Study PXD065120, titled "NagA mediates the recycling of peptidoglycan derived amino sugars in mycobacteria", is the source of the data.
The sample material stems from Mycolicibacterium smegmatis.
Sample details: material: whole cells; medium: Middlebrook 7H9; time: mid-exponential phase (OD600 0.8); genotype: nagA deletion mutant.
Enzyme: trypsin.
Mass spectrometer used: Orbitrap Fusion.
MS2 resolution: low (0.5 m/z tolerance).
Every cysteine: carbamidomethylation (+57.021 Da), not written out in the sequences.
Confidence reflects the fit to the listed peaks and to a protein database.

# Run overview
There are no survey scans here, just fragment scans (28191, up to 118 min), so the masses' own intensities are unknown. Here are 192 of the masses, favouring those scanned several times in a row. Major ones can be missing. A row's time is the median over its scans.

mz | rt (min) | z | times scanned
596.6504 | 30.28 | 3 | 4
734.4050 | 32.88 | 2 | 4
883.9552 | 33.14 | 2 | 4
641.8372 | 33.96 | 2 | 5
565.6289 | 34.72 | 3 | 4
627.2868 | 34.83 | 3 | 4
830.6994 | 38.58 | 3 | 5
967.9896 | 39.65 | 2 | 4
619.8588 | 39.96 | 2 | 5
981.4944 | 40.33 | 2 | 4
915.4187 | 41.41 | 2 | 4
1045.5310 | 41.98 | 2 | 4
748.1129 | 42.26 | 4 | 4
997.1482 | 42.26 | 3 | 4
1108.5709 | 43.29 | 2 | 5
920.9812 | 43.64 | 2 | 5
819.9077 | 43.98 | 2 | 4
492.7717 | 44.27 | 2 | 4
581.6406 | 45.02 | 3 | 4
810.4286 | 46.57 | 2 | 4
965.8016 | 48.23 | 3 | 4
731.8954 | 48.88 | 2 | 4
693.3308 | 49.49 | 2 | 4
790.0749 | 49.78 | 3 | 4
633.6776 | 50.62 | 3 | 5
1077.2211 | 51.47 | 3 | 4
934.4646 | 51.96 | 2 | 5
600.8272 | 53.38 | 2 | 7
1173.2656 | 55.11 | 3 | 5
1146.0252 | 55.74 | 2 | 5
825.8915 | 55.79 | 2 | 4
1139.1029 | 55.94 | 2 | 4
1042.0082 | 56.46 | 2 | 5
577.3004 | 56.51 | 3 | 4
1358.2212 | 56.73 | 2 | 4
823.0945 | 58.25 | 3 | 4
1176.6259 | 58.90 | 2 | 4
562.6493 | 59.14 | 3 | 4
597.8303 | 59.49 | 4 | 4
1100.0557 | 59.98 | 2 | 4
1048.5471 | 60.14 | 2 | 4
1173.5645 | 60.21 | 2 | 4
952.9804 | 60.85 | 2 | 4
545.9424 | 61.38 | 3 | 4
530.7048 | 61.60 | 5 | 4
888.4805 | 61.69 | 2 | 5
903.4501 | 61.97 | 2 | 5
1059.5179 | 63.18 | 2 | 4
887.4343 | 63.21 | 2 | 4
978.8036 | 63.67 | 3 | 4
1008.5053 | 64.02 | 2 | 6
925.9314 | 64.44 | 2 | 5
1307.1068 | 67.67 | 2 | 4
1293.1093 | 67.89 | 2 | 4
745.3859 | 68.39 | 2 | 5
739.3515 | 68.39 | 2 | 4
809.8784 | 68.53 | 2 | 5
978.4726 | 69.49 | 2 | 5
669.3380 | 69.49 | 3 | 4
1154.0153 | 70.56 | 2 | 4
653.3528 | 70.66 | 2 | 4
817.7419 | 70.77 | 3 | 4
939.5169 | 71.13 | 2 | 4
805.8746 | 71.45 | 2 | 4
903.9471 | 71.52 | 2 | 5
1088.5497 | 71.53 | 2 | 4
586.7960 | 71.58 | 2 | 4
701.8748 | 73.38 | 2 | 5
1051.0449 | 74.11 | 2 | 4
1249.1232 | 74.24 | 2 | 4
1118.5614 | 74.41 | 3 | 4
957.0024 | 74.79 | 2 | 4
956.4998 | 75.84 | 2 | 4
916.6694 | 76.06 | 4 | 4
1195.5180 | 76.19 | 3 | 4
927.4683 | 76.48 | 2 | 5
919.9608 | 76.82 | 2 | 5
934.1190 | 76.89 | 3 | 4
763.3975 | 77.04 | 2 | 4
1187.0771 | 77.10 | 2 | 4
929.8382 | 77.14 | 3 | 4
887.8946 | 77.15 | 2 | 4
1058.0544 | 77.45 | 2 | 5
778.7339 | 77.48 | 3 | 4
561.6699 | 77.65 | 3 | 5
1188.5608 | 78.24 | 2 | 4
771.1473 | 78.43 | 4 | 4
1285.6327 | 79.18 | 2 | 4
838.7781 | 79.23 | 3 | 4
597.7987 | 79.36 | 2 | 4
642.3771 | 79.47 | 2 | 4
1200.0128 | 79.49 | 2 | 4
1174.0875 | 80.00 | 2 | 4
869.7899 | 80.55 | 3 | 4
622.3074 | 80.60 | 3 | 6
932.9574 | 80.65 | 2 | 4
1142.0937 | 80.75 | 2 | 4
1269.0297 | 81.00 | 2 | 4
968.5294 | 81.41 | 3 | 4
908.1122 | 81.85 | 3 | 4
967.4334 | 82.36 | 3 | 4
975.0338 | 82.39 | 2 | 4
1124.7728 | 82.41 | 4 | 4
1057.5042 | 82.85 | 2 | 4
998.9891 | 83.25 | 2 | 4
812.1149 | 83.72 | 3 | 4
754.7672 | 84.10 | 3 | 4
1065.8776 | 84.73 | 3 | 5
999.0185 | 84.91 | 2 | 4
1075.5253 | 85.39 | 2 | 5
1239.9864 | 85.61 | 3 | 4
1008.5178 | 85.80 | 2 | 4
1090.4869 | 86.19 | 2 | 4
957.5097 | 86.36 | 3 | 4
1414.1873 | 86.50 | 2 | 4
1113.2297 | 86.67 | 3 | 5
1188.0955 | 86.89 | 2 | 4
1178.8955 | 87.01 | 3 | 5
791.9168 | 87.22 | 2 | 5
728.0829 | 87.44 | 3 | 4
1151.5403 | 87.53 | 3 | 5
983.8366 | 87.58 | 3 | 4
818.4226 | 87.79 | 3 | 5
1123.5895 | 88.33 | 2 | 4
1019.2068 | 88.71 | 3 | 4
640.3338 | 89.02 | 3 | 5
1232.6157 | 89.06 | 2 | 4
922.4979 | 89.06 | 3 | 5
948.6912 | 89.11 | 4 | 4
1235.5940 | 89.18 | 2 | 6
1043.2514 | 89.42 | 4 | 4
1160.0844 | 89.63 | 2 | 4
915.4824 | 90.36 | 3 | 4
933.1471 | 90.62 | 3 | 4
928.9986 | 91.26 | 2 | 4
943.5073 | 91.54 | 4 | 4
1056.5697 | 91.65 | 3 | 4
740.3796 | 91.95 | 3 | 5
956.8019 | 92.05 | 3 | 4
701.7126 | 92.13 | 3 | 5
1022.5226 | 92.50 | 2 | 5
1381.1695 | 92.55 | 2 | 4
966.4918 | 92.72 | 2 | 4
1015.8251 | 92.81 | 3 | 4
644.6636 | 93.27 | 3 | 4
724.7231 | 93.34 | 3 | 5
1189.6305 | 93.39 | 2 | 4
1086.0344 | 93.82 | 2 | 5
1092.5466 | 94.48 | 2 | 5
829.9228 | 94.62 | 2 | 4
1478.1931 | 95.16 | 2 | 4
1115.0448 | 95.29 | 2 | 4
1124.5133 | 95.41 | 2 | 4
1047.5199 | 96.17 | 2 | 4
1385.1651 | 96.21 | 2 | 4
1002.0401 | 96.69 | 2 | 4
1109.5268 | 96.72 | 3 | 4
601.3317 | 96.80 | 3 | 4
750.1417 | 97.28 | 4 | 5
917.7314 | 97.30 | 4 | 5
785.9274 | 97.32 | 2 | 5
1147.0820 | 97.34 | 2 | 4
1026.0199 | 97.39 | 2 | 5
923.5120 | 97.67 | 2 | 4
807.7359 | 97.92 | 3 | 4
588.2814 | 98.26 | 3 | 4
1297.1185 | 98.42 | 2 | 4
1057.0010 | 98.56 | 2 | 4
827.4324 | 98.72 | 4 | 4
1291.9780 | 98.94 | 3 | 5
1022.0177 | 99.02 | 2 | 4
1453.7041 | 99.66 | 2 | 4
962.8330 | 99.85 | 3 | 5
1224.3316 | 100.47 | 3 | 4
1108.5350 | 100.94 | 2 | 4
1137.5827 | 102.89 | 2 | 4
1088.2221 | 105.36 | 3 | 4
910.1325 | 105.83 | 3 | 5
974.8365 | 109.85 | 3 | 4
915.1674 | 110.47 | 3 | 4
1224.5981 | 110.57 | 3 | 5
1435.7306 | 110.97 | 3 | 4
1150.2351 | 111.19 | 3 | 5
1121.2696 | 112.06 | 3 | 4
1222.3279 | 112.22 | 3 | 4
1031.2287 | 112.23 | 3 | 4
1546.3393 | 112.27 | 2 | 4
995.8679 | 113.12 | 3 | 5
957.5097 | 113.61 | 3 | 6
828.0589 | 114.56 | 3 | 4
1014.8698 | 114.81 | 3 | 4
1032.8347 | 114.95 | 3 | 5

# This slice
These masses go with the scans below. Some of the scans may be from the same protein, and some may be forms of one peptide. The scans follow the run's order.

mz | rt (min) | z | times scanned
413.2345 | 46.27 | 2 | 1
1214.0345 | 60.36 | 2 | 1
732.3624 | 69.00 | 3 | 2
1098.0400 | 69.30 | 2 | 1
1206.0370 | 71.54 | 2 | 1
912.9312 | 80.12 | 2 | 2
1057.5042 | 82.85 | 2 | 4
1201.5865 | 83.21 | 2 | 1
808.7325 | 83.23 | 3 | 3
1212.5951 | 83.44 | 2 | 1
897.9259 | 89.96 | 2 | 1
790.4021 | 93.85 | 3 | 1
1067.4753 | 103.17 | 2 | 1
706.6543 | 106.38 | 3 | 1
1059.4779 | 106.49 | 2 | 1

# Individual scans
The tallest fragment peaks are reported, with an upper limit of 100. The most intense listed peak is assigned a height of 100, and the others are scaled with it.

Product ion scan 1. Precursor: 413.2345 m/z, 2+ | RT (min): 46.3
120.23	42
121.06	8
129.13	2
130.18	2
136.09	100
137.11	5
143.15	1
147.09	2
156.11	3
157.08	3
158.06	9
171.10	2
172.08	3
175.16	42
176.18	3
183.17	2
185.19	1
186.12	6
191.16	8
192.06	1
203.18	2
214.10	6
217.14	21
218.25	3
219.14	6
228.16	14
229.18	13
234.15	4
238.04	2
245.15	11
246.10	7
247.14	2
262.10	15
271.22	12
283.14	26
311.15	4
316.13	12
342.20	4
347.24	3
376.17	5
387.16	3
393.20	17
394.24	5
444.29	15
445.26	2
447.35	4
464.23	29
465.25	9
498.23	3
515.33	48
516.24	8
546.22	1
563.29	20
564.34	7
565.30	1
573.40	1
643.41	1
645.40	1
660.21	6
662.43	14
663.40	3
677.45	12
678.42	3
Peptide call: YFAGVLR (confidence 0.99)
Interpreted peaks: 515.33: y5 | 175.16: y1 | 120.23: imm(F) | 283.14: a2 | 444.29: y4 | 662.43: y6 | 271.22: y2-NH3 | 158.06: y1-NH3 | 516.24: y5 13C | 311.15: b2 | 498.23: y5-NH3 | 157.08: y1-H2O | 387.16: y3 | 663.40: y6 13C | 445.26: y4 13C

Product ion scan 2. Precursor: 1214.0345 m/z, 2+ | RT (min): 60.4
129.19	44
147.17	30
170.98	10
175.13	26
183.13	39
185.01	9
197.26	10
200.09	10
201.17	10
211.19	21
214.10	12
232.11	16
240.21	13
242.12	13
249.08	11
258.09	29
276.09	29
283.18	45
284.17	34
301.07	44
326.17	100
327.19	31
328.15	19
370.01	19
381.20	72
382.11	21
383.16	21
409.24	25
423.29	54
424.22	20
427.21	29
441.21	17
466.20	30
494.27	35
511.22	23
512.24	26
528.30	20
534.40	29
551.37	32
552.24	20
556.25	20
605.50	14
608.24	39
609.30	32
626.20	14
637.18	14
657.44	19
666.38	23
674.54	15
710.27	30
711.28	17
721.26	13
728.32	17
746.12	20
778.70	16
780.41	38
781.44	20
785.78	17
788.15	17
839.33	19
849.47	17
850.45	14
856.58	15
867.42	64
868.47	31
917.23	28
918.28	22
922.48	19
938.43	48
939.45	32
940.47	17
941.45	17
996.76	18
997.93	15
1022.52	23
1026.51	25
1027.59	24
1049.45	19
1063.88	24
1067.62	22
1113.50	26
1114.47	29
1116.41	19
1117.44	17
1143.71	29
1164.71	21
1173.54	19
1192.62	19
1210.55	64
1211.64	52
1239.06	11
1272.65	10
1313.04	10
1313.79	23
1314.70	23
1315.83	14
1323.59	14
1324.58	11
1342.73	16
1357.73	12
Peptide call: QGDPLDTETM(+15.99)IGSQASNDQFEK (confidence 0.99)
Interpreted peaks: 381.20: b4-NH3 | 867.42: y7 | 1210.55: y11 | 423.29: y3 | 1211.64: y11 13C | 938.43: y8 | 283.18: b3-H2O | 301.07: b3 | 129.19: y1-H2O | 608.24: b6-H2O | 780.41: y6 | 494.27: b5-NH3 | 551.37: y4 | 939.45: y8 13C | 868.47: y7 13C | 147.17: y1 | 710.27: b7-NH3 | 276.09: y2 | 666.38: y5 | 511.22: b5 | 382.11: b4-NH3 13C | 781.44: y6 13C | 424.22: y3 13C | 1049.45: y9-NH3 | 839.33: b8-NH3 | 711.28: b7-NH3 13C | 1323.59: y12 | 626.20: b6 | 1324.58: y12 13C

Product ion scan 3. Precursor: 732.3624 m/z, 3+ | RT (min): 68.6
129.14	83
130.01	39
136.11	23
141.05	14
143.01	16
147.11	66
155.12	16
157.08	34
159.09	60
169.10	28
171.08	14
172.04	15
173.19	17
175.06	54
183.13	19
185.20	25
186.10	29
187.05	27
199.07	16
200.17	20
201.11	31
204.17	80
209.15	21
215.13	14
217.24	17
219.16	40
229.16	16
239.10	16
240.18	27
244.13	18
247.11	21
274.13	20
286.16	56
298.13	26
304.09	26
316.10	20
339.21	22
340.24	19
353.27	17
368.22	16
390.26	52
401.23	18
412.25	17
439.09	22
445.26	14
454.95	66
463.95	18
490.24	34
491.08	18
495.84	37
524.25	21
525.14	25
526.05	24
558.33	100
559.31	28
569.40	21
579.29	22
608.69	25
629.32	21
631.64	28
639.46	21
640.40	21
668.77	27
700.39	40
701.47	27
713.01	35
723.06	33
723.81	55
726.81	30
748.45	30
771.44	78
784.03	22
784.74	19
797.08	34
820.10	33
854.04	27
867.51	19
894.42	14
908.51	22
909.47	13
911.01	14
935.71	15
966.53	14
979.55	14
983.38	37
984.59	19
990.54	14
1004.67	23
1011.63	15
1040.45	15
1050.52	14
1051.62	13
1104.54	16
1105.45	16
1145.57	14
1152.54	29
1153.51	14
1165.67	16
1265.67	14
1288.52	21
Peptide call: SSEADIDKALDAAHAAAPAWGK (confidence 0.99)
Interpreted peaks: 558.33: y5 | 129.14: y1-H2O | 204.17: y2 | 771.44: y8 | 454.95: y9^2 | 147.11: y1 | 159.09: imm(W) | 286.16: b3-H2O | 175.06: b2 | 390.26: y3 | 700.39: y7 | 713.01: b14^2 | 490.24: b5 | 157.08: b2-H2O | 797.08: y16^2 | 748.45: b15^2 | 186.10: y2-H2O | 559.31: y5 13C | 304.09: b3 | 784.03: b16^2 | 908.51: y9 | 629.32: y6 | 1165.67: y12 | 1145.57: b11 | 979.55: y10 | 1050.52: y11 | 911.01: y18^2 | 909.47: y9 13C

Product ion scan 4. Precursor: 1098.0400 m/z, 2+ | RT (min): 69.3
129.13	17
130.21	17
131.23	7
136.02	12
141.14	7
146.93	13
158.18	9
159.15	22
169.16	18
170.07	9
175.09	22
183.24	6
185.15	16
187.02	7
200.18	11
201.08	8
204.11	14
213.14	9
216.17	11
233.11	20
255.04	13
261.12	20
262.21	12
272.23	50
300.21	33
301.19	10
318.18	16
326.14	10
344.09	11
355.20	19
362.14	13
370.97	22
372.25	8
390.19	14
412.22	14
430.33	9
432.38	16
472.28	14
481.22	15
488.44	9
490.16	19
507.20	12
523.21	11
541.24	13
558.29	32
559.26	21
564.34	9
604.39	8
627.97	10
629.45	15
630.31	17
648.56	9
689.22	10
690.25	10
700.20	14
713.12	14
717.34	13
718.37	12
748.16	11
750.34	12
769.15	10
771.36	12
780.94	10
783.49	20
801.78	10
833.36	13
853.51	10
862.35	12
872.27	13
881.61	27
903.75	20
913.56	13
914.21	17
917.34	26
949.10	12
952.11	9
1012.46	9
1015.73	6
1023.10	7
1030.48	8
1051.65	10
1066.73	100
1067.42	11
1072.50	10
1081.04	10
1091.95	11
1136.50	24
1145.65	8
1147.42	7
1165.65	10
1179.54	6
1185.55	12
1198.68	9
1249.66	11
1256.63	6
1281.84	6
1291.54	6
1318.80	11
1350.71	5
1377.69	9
The same neutral mass as scan 3, in a different charge state. Recurring here: scan 3's b5, b11, y2, y3, y5, y6, y8 and y12.
Peptide call: SSEADIDKALDAAHAAAPAWGK (confidence 0.99)
Interpreted peaks: 558.29: y5 | 917.34: b9 | 175.09: b2 | 159.15: imm(W) | 490.16: b5 | 129.13: y1-H2O | 629.45: y6 | 390.19: y3 | 472.28: b5-H2O | 204.11: y2 | 700.20: b7-H2O or y7 | 541.24: y5-NH3 | 146.93: y1 or a2 | 771.36: y8 | 690.25: a7 | 853.51: y17^2 | 1165.65: y12 | 1012.46: b10-H2O | 372.25: y3-H2O | 1030.48: b10 | 1145.65: b11 | 1147.42: y12-H2O | 187.02: y2-NH3

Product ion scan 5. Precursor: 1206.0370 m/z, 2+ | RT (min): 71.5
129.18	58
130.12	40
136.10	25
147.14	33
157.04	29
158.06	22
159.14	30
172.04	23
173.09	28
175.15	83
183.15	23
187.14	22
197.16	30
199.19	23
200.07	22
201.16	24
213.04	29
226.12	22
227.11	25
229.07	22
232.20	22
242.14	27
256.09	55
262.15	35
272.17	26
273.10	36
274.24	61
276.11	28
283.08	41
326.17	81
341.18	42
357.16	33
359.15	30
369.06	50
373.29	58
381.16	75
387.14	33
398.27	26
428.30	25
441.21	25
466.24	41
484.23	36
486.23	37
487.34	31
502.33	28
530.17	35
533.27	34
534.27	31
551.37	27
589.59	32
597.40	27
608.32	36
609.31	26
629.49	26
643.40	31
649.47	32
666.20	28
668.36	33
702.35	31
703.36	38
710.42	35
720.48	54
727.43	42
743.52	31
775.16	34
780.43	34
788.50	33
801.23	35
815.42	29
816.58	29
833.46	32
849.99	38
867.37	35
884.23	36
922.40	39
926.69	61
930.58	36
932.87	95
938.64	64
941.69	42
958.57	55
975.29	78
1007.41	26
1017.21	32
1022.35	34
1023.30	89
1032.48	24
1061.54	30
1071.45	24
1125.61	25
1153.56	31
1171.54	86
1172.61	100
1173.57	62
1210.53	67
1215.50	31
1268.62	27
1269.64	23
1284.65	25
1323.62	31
Compared with scan 2, the neutral mass is about 15.99 Da lighter. Shared peaks include that scan's y2, y4, y5, y6, y7, y8, y11 and y12.
Peptide call: QGDPLDTETMIGSQASNDQFEK (confidence 0.99)
Interpreted peaks: 1210.53: y11 | 938.64: y8 | 129.18: y1-H2O | 727.43: b7 | 608.32: b6-H2O | 273.10: a3 | 867.37: y7 | 710.42: b7-NH3 | 780.43: y6 | 147.14: y1 | 1153.56: y10 | 1323.62: y12 | 276.11: y2 | 666.20: y5 | 551.37: y4 | 398.27: b4 | 1071.45: b10-NH3

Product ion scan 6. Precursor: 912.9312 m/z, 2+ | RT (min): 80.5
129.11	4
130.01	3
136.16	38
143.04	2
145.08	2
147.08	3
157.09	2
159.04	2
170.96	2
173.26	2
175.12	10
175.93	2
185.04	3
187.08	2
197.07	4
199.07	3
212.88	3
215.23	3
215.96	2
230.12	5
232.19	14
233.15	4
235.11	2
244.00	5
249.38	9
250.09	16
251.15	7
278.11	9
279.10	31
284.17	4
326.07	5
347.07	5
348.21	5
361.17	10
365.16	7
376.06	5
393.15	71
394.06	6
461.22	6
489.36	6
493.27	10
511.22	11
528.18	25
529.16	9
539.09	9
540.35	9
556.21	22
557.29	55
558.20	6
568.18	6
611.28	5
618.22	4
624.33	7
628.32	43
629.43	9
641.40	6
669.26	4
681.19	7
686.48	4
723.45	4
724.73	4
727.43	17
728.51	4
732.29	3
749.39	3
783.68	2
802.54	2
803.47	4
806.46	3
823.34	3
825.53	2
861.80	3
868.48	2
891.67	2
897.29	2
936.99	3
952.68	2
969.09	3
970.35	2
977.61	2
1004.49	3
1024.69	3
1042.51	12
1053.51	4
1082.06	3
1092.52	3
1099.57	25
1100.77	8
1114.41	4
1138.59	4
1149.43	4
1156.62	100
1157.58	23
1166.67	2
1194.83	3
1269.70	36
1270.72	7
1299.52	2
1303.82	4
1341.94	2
Peptide call: YDNYIGGEWVAPVEGR (confidence 0.99)
Interpreted peaks: 1156.62: y11 | 393.15: b3 | 557.29: y5 | 628.32: y6 | 1269.70: y12 | 279.10: b2 | 528.18: a4 | 1099.57: y10 | 1157.58: y11 13C | 556.21: b4 | 727.43: y7 | 232.19: y2 | 1042.51: y9 | 175.12: y1 | 361.17: y3 | 539.09: b4-NH3 | 629.43: y6 13C | 540.35: y5-NH3 | 1100.77: y10 13C | 365.16: a3 | 1270.72: y12 13C | 558.20: y5 13C | 641.40: a5 | 394.06: b3 13C | 376.06: b3-NH3 | 611.28: y6-NH3 | 669.26: b5 | 728.51: y7 13C | 1138.59: y11-H2O | 157.09: y1-H2O | 159.04: imm(W)

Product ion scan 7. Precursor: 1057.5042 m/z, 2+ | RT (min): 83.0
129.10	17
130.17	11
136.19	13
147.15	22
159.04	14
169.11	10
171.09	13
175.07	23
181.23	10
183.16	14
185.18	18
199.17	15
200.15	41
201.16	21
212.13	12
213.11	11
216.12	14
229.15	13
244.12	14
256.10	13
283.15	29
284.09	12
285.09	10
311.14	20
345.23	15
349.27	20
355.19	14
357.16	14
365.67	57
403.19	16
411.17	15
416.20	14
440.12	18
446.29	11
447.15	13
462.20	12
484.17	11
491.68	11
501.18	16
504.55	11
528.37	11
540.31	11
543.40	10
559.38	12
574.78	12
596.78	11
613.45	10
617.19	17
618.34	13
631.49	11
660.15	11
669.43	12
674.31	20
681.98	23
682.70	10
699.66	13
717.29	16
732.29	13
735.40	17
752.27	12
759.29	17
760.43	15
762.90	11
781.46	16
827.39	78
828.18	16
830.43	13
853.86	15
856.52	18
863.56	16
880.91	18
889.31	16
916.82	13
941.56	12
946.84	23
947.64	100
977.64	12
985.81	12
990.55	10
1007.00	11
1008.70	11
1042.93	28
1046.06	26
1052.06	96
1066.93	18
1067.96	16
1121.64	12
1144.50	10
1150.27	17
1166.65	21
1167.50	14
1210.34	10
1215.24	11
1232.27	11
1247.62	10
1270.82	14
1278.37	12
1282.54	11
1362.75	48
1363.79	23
Peptide call: YFENPTPVTGQVFCEVAR (confidence 0.99)
Interpreted peaks: 1362.75: y12 | 283.15: a2 | 681.98: y12^2 | 175.07: y1 | 1363.79: y12 13C | 1166.65: y10 | 311.14: b2 | 440.12: b3 | 735.40: b6-NH3 | 781.46: y6 | 345.23: y3 | 1167.50: y10 13C | 752.27: b6 | 1008.70: y8 | 990.55: y8-H2O

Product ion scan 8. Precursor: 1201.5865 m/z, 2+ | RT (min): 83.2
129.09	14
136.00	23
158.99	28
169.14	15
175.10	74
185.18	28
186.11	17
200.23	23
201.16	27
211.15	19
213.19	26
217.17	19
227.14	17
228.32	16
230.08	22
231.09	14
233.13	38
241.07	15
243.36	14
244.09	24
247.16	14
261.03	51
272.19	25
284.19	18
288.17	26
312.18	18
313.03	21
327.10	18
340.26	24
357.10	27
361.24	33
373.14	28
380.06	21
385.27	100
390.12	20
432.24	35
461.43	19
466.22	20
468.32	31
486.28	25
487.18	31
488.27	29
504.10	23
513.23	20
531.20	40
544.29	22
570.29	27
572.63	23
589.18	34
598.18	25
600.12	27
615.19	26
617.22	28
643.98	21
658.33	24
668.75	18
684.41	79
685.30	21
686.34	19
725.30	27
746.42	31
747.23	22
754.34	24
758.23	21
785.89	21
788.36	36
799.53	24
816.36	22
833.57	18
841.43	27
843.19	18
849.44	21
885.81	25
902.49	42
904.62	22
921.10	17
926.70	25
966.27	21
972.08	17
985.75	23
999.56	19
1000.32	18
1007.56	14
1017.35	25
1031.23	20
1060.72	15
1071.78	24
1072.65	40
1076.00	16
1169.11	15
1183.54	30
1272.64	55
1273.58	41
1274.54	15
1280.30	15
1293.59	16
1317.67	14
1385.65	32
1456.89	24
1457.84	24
Peptide call: MEENLESIALAESWDNGKPIR (confidence 0.99)
Interpreted peaks: 385.27: y3 | 684.41: y6 | 175.10: y1 | 1272.64: y11 | 261.03: b2 | 1273.58: y11 13C | 1072.65: y9 | 233.13: a2 | 1385.65: y12 | 487.18: b4-NH3 | 746.42: b6 | 1183.54: b11-H2O or y10-H2O | 617.22: b5 | 158.99: imm(W) | 570.29: y5 | 288.17: y2 | 1017.35: b9 | 799.53: y7 | 1071.78: y19^2 | 1457.84: y13 13C | 1456.89: y13 | 504.10: b4 | 816.36: b7-NH3 | 685.30: y6 13C | 390.12: b3 | 513.23: y4

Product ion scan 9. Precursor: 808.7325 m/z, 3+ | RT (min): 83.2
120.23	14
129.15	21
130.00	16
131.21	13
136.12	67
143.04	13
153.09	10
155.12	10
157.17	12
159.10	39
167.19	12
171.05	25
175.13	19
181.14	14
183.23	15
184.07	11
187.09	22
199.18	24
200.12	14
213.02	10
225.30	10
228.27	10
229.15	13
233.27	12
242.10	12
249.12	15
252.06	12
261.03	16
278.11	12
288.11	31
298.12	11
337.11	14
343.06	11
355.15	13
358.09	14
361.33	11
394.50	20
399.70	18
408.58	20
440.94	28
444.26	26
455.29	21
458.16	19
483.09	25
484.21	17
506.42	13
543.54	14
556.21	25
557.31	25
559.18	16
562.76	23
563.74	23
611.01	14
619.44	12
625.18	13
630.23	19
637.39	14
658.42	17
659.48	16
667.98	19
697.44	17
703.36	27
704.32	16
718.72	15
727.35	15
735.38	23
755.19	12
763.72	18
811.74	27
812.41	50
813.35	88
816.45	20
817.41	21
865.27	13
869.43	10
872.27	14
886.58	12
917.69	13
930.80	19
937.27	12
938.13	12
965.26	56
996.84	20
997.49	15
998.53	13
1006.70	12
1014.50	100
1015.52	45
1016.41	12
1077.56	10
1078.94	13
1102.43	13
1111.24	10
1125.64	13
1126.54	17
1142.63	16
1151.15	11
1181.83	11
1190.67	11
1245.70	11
Peptide call: ADLGGDLSGGYYIQPTIFTGHNK (confidence 0.99)
Interpreted peaks: 1014.50: y9 | 136.12: imm(Y) | 1015.52: y9 13C | 159.10: a2 | 703.36: y6 | 556.21: y5 | 187.09: b2 | 129.15: y1-H2O | 455.29: y4 | 816.45: y7 | 704.32: y6 13C | 1142.63: y10 | 120.23: imm(F)

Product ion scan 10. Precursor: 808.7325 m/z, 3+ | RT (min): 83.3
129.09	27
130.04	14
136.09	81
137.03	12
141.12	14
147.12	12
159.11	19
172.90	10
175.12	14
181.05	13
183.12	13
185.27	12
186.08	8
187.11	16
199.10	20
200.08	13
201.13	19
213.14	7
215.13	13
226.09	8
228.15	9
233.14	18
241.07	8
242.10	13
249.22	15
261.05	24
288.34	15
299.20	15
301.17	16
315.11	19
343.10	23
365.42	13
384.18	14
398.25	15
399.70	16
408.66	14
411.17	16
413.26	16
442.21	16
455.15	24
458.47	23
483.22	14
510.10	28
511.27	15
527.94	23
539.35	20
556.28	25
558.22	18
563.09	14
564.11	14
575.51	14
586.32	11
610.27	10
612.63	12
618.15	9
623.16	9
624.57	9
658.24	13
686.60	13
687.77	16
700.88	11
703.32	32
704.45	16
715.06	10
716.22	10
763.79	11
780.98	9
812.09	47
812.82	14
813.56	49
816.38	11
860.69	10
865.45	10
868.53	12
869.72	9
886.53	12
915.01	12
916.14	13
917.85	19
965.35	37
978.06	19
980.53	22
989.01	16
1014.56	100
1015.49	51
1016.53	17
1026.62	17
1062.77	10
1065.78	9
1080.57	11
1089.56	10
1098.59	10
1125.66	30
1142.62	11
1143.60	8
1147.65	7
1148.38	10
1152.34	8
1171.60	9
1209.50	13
The same precursor as scan 9 and at about the same time. The peaks in common include that scan's b2, y4, y5, y6, y7, y9 and y10.
Peptide call: ADLGGDLSGGYYIQPTIFTGHNK (confidence 0.99)
Interpreted peaks: 1014.56: y9 | 136.09: imm(Y) | 1015.49: y9 13C | 703.32: y6 | 129.09: y1-H2O | 556.28: y5 | 455.15: y4 | 261.05: y2 | 159.11: a2 | 704.45: y6 13C | 187.11: b2 | 398.25: y3 | 147.12: y1 | 816.38: y7 | 1142.62: y10 | 1143.60: y10 13C

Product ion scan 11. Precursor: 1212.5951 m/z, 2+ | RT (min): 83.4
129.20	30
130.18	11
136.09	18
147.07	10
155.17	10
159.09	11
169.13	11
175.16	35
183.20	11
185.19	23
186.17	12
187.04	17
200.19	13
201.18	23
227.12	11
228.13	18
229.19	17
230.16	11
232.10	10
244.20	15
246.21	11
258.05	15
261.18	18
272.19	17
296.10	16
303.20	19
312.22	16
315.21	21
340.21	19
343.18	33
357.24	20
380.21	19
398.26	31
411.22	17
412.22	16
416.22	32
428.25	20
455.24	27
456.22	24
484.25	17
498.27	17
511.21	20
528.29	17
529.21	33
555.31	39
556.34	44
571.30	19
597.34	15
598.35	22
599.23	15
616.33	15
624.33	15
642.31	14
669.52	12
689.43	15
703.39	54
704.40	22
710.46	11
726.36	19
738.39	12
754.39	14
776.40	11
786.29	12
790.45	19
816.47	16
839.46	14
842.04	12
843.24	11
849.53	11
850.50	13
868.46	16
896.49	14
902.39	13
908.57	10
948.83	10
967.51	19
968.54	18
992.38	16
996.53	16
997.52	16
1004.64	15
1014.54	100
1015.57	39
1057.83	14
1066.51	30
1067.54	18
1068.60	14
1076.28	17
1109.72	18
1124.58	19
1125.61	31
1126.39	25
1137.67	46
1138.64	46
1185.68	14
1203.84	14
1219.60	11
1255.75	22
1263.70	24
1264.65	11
The same neutral mass as scan 9, in a different charge state and at about the same time. The peaks in common include that scan's b2, y4, y5, y6, y7 and y9.
Peptide call: ADLGGDLSGGYYIQPTIFTGHNK (confidence 0.99)
Interpreted peaks: 1014.54: y9 | 703.39: y6 | 556.34: y5 | 1015.57: y9 13C | 529.21: b6 | 1125.61: y10-NH3 | 398.26: y3 | 455.24: y4 | 1255.75: y11 | 704.40: y6 13C | 511.21: b6-H2O | 357.24: b4 | 1124.58: y10-H2O | 380.21: y3-H2O | 261.18: y2 | 136.09: imm(Y) | 187.04: b2 | 272.19: a3 | 816.47: y7 | 996.53: y9-H2O | 244.20: y2-NH3 | 624.33: b7-H2O | 642.31: b7 | 1203.84: parent-H2O^2 | 786.29: b9 | 169.13: b2-H2O | 159.09: a2 | 147.07: y1

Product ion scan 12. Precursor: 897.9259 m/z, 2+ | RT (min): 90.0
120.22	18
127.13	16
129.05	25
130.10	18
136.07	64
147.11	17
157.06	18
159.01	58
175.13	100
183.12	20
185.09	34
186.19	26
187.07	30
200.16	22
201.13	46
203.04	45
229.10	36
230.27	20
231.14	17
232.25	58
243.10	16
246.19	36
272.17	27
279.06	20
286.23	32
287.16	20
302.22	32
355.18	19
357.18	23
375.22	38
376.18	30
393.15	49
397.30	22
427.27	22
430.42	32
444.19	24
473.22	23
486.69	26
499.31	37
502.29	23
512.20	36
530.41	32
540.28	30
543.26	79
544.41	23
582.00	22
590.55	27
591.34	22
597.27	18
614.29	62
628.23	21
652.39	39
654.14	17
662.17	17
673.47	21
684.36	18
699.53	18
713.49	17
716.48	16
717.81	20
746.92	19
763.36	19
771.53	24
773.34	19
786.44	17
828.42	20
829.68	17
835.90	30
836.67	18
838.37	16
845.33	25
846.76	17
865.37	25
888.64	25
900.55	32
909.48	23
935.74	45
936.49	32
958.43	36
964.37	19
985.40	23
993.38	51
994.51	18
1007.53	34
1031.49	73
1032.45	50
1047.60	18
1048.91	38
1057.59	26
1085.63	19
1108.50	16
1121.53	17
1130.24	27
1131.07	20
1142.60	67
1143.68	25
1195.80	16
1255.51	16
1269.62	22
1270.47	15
Peptide call: YDNFIGGEWVAPVDGR (confidence 0.99)
Interpreted peaks: 175.13: y1 | 543.26: y5 | 1142.60: y11 | 614.29: y6 | 159.01: imm(W) | 232.25: y2 | 393.15: b3 | 375.22: b3-H2O | 512.20: a4 | 540.28: b4 | 1143.68: y11 13C | 544.41: y5 13C | 279.06: b2 | 1085.63: y10 | 120.22: imm(F) | 597.27: y6-NH3 | 713.49: y7 | 1255.51: y12

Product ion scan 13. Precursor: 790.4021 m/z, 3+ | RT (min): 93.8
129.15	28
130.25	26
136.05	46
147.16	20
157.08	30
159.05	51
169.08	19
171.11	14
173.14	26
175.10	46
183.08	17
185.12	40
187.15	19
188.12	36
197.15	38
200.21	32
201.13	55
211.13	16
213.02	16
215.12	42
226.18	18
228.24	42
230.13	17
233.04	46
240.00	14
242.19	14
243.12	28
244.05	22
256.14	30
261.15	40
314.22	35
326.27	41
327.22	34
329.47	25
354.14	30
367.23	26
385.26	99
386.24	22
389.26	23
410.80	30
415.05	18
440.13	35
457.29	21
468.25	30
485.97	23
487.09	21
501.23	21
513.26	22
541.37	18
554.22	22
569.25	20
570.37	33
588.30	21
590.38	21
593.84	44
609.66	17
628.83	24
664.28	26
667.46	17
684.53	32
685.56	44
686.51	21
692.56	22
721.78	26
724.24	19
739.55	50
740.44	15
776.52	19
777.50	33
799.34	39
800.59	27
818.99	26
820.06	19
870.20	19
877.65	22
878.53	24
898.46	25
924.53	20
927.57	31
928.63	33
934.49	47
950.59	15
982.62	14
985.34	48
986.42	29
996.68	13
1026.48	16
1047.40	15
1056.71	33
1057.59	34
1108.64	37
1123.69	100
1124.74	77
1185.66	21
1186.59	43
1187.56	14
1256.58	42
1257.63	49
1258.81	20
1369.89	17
Peptide call: MEQNLEALALAEAWDNGKPIR (confidence 0.99)
Interpreted peaks: 385.26: y3 | 159.05: imm(W) | 985.34: y8 | 934.49: y17^2 | 233.04: a2 | 175.10: y1 | 685.56: y12^2 | 1256.58: y11 | 261.15: b2 | 799.34: y7 | 1056.71: y9 | 570.37: y5 | 777.50: y14^2 | 684.53: y6 | 157.08: y1-H2O | 986.42: y8 13C | 367.23: y3-H2O | 628.83: y11^2 | 389.26: b3 | 877.65: y16^2 | 386.24: y3 13C | 513.26: y4 | 1185.66: y10

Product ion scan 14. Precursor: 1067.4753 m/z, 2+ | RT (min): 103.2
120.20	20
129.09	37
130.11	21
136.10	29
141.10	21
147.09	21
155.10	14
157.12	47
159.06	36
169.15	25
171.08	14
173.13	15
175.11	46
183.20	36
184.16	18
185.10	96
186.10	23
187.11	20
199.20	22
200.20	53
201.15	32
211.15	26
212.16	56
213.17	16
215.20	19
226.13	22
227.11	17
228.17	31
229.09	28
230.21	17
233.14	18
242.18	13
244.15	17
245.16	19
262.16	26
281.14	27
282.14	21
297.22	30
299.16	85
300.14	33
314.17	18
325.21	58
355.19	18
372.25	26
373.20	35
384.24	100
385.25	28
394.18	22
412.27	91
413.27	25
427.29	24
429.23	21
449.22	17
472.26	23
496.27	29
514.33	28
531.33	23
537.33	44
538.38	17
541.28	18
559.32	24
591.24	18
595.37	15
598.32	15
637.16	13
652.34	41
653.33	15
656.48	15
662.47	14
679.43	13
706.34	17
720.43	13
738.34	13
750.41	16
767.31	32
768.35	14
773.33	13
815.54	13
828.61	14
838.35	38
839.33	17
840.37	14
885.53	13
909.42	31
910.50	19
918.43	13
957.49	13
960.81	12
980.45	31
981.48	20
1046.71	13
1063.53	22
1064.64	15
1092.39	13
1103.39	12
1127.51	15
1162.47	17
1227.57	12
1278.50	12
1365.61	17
Peptide call: SPNIFFSDVM(+15.99)AAADDFQDK (confidence 0.99)
Interpreted peaks: 384.24: a4 | 185.10: b2 | 412.27: b4 | 299.16: b3 | 157.12: a2 | 537.33: y4 | 652.34: y5 | 838.35: y7 | 129.09: y1-H2O | 373.20: y3-NH3 | 767.31: y6 | 980.45: y9 | 909.42: y8 | 281.14: b3-H2O | 262.16: y2 | 372.25: y3-H2O | 413.27: b4 13C | 559.32: b5 | 531.33: a5 | 394.18: b4-H2O | 147.09: y1 | 120.20: imm(F) | 981.48: y9 13C | 910.50: y8 13C | 245.16: y2-NH3 | 541.28: b5-H2O | 244.15: y2-H2O | 706.34: b6 | 839.33: y7 13C | 538.38: y4 13C | 653.33: y5 13C | 1127.51: y10 | 768.35: y6 13C | 918.43: y16^2

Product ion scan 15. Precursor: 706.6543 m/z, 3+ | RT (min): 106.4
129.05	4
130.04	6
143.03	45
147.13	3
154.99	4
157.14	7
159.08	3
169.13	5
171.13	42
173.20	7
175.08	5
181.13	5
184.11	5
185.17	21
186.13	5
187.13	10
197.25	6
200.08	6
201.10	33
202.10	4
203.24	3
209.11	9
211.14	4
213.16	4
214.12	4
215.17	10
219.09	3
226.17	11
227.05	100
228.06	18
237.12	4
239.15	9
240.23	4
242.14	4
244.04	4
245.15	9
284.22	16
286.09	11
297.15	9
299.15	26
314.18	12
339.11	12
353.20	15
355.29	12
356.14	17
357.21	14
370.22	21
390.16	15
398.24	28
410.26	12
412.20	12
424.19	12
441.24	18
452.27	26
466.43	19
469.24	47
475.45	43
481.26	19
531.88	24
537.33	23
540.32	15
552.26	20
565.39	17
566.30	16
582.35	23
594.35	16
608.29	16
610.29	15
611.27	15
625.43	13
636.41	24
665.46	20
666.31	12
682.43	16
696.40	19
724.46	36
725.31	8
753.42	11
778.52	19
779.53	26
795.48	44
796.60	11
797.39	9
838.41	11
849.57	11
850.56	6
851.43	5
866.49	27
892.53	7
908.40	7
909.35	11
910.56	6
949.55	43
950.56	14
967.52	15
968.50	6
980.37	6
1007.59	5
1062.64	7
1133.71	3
Relative to scan 14, the neutral mass is about 15.99 Da lighter. Shared peaks include scan 14's b2, b3, b4, y1, y4, y7, y8 and y9.
Peptide call: SPNIFFSDVMAAADDFQDK (confidence 0.90)
Interpreted peaks: 299.15: b3 | 537.33: y4 | 185.17: b2 | 390.16: y3 | 967.52: y17^2 | 412.20: b4 | 909.35: y8 | 838.41: y7 | 245.15: y2-NH3 | 908.40: b8 | 157.14: a2 | 980.37: y9 | 130.04: y1-NH3 | 1007.59: b9 | 129.05: y1-H2O | 147.13: y1

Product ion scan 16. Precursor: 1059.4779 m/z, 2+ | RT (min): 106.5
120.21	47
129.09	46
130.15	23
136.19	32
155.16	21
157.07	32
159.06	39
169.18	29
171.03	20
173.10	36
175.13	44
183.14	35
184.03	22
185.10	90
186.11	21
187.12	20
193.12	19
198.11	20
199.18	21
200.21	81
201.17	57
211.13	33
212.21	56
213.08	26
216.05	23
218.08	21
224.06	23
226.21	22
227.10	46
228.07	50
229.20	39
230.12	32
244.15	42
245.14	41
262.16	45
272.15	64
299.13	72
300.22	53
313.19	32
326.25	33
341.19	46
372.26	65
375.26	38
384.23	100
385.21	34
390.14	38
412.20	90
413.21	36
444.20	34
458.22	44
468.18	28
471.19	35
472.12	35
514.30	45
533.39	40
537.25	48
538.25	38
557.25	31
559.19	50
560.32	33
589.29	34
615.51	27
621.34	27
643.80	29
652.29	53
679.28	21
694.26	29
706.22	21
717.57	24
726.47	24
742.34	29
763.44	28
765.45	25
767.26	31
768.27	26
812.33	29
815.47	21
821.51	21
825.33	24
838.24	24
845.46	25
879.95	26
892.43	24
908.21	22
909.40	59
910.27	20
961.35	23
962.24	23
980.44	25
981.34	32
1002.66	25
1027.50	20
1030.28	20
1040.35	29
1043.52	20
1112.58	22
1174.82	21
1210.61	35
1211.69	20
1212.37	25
Same neutral mass as scan 15, at another charge and at about the same time. Shared peaks include that scan's b2, b3, b4, y3, y4, y7, y8 and y9.
Peptide call: SPNIFFSDVMAAADDFQDK (confidence 0.99)
Interpreted peaks: 185.10: b2 | 412.20: b4 | 299.13: b3 | 909.40: y8 | 652.29: y5 | 559.19: b5 | 537.25: y4 | 120.21: imm(F) | 129.09: y1-H2O | 262.16: y2 | 390.14: y3 | 1210.61: y11 | 157.07: a2 | 767.26: y6 | 980.44: y9 | 765.45: a7 | 838.24: y7 | 706.22: b6 | 1211.69: y11 13C | 910.27: y8 13C

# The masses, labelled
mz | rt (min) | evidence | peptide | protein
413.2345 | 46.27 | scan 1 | YFAGVLR | Probable aldehyde dehydrogenase (A0QSN7)
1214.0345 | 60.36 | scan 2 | QGDPLDTETM(+15.99)IGSQASNDQFEK | a variant or close relative of Probable aldehyde dehydrogenase (A0QSN7)
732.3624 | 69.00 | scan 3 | SSEADIDKALDAAHAAAPAWGK | Probable aldehyde dehydrogenase (A0QSN7)
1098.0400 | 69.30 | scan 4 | SSEADIDKALDAAHAAAPAWGK | Probable aldehyde dehydrogenase (A0QSN7)
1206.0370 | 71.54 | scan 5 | QGDPLDTETMIGSQASNDQFEK | a variant or close relative of Probable aldehyde dehydrogenase (A0QSN7)
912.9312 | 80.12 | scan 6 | YDNYIGGEWVAPVEGR | Probable aldehyde dehydrogenase (A0QSN7)
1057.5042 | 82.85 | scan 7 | YFENPTPVTGQVFCEVAR | Probable aldehyde dehydrogenase (A0QSN7)
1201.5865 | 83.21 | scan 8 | MEENLESIALAESWDNGKPIR | Probable aldehyde dehydrogenase (A0QSN7)
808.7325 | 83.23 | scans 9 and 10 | ADLGGDLSGGYYIQPTIFTGHNK | a variant or close relative of Probable aldehyde dehydrogenase (A0QSN7)
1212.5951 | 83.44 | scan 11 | ADLGGDLSGGYYIQPTIFTGHNK | a variant or close relative of Probable aldehyde dehydrogenase (A0QSN7)
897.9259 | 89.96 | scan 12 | YDNFIGGEWVAPVDGR | a variant or close relative of Probable aldehyde dehydrogenase (A0QSN7)
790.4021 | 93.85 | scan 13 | MEQNLEALALAEAWDNGKPIR | a variant or close relative of Probable aldehyde dehydrogenase (A0QSN7)
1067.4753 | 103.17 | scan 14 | SPNIFFSDVM(+15.99)AAADDFQDK | a variant or close relative of Probable aldehyde dehydrogenase (A0QSN7)
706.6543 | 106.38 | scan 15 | SPNIFFSDVMAAADDFQDK | a variant or close relative of Probable aldehyde dehydrogenase (A0QSN7)
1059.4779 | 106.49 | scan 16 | SPNIFFSDVMAAADDFQDK | a variant or close relative of Probable aldehyde dehydrogenase (A0QSN7)

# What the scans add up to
- Scans 1, 2, 3, 4, 5, 6, 7, 8, 9, 10, 11, 12, 13, 14, 15 and 16: 10 peptides of Probable aldehyde dehydrogenase (MSMEG_1543, A0QSN7) or of its close relatives.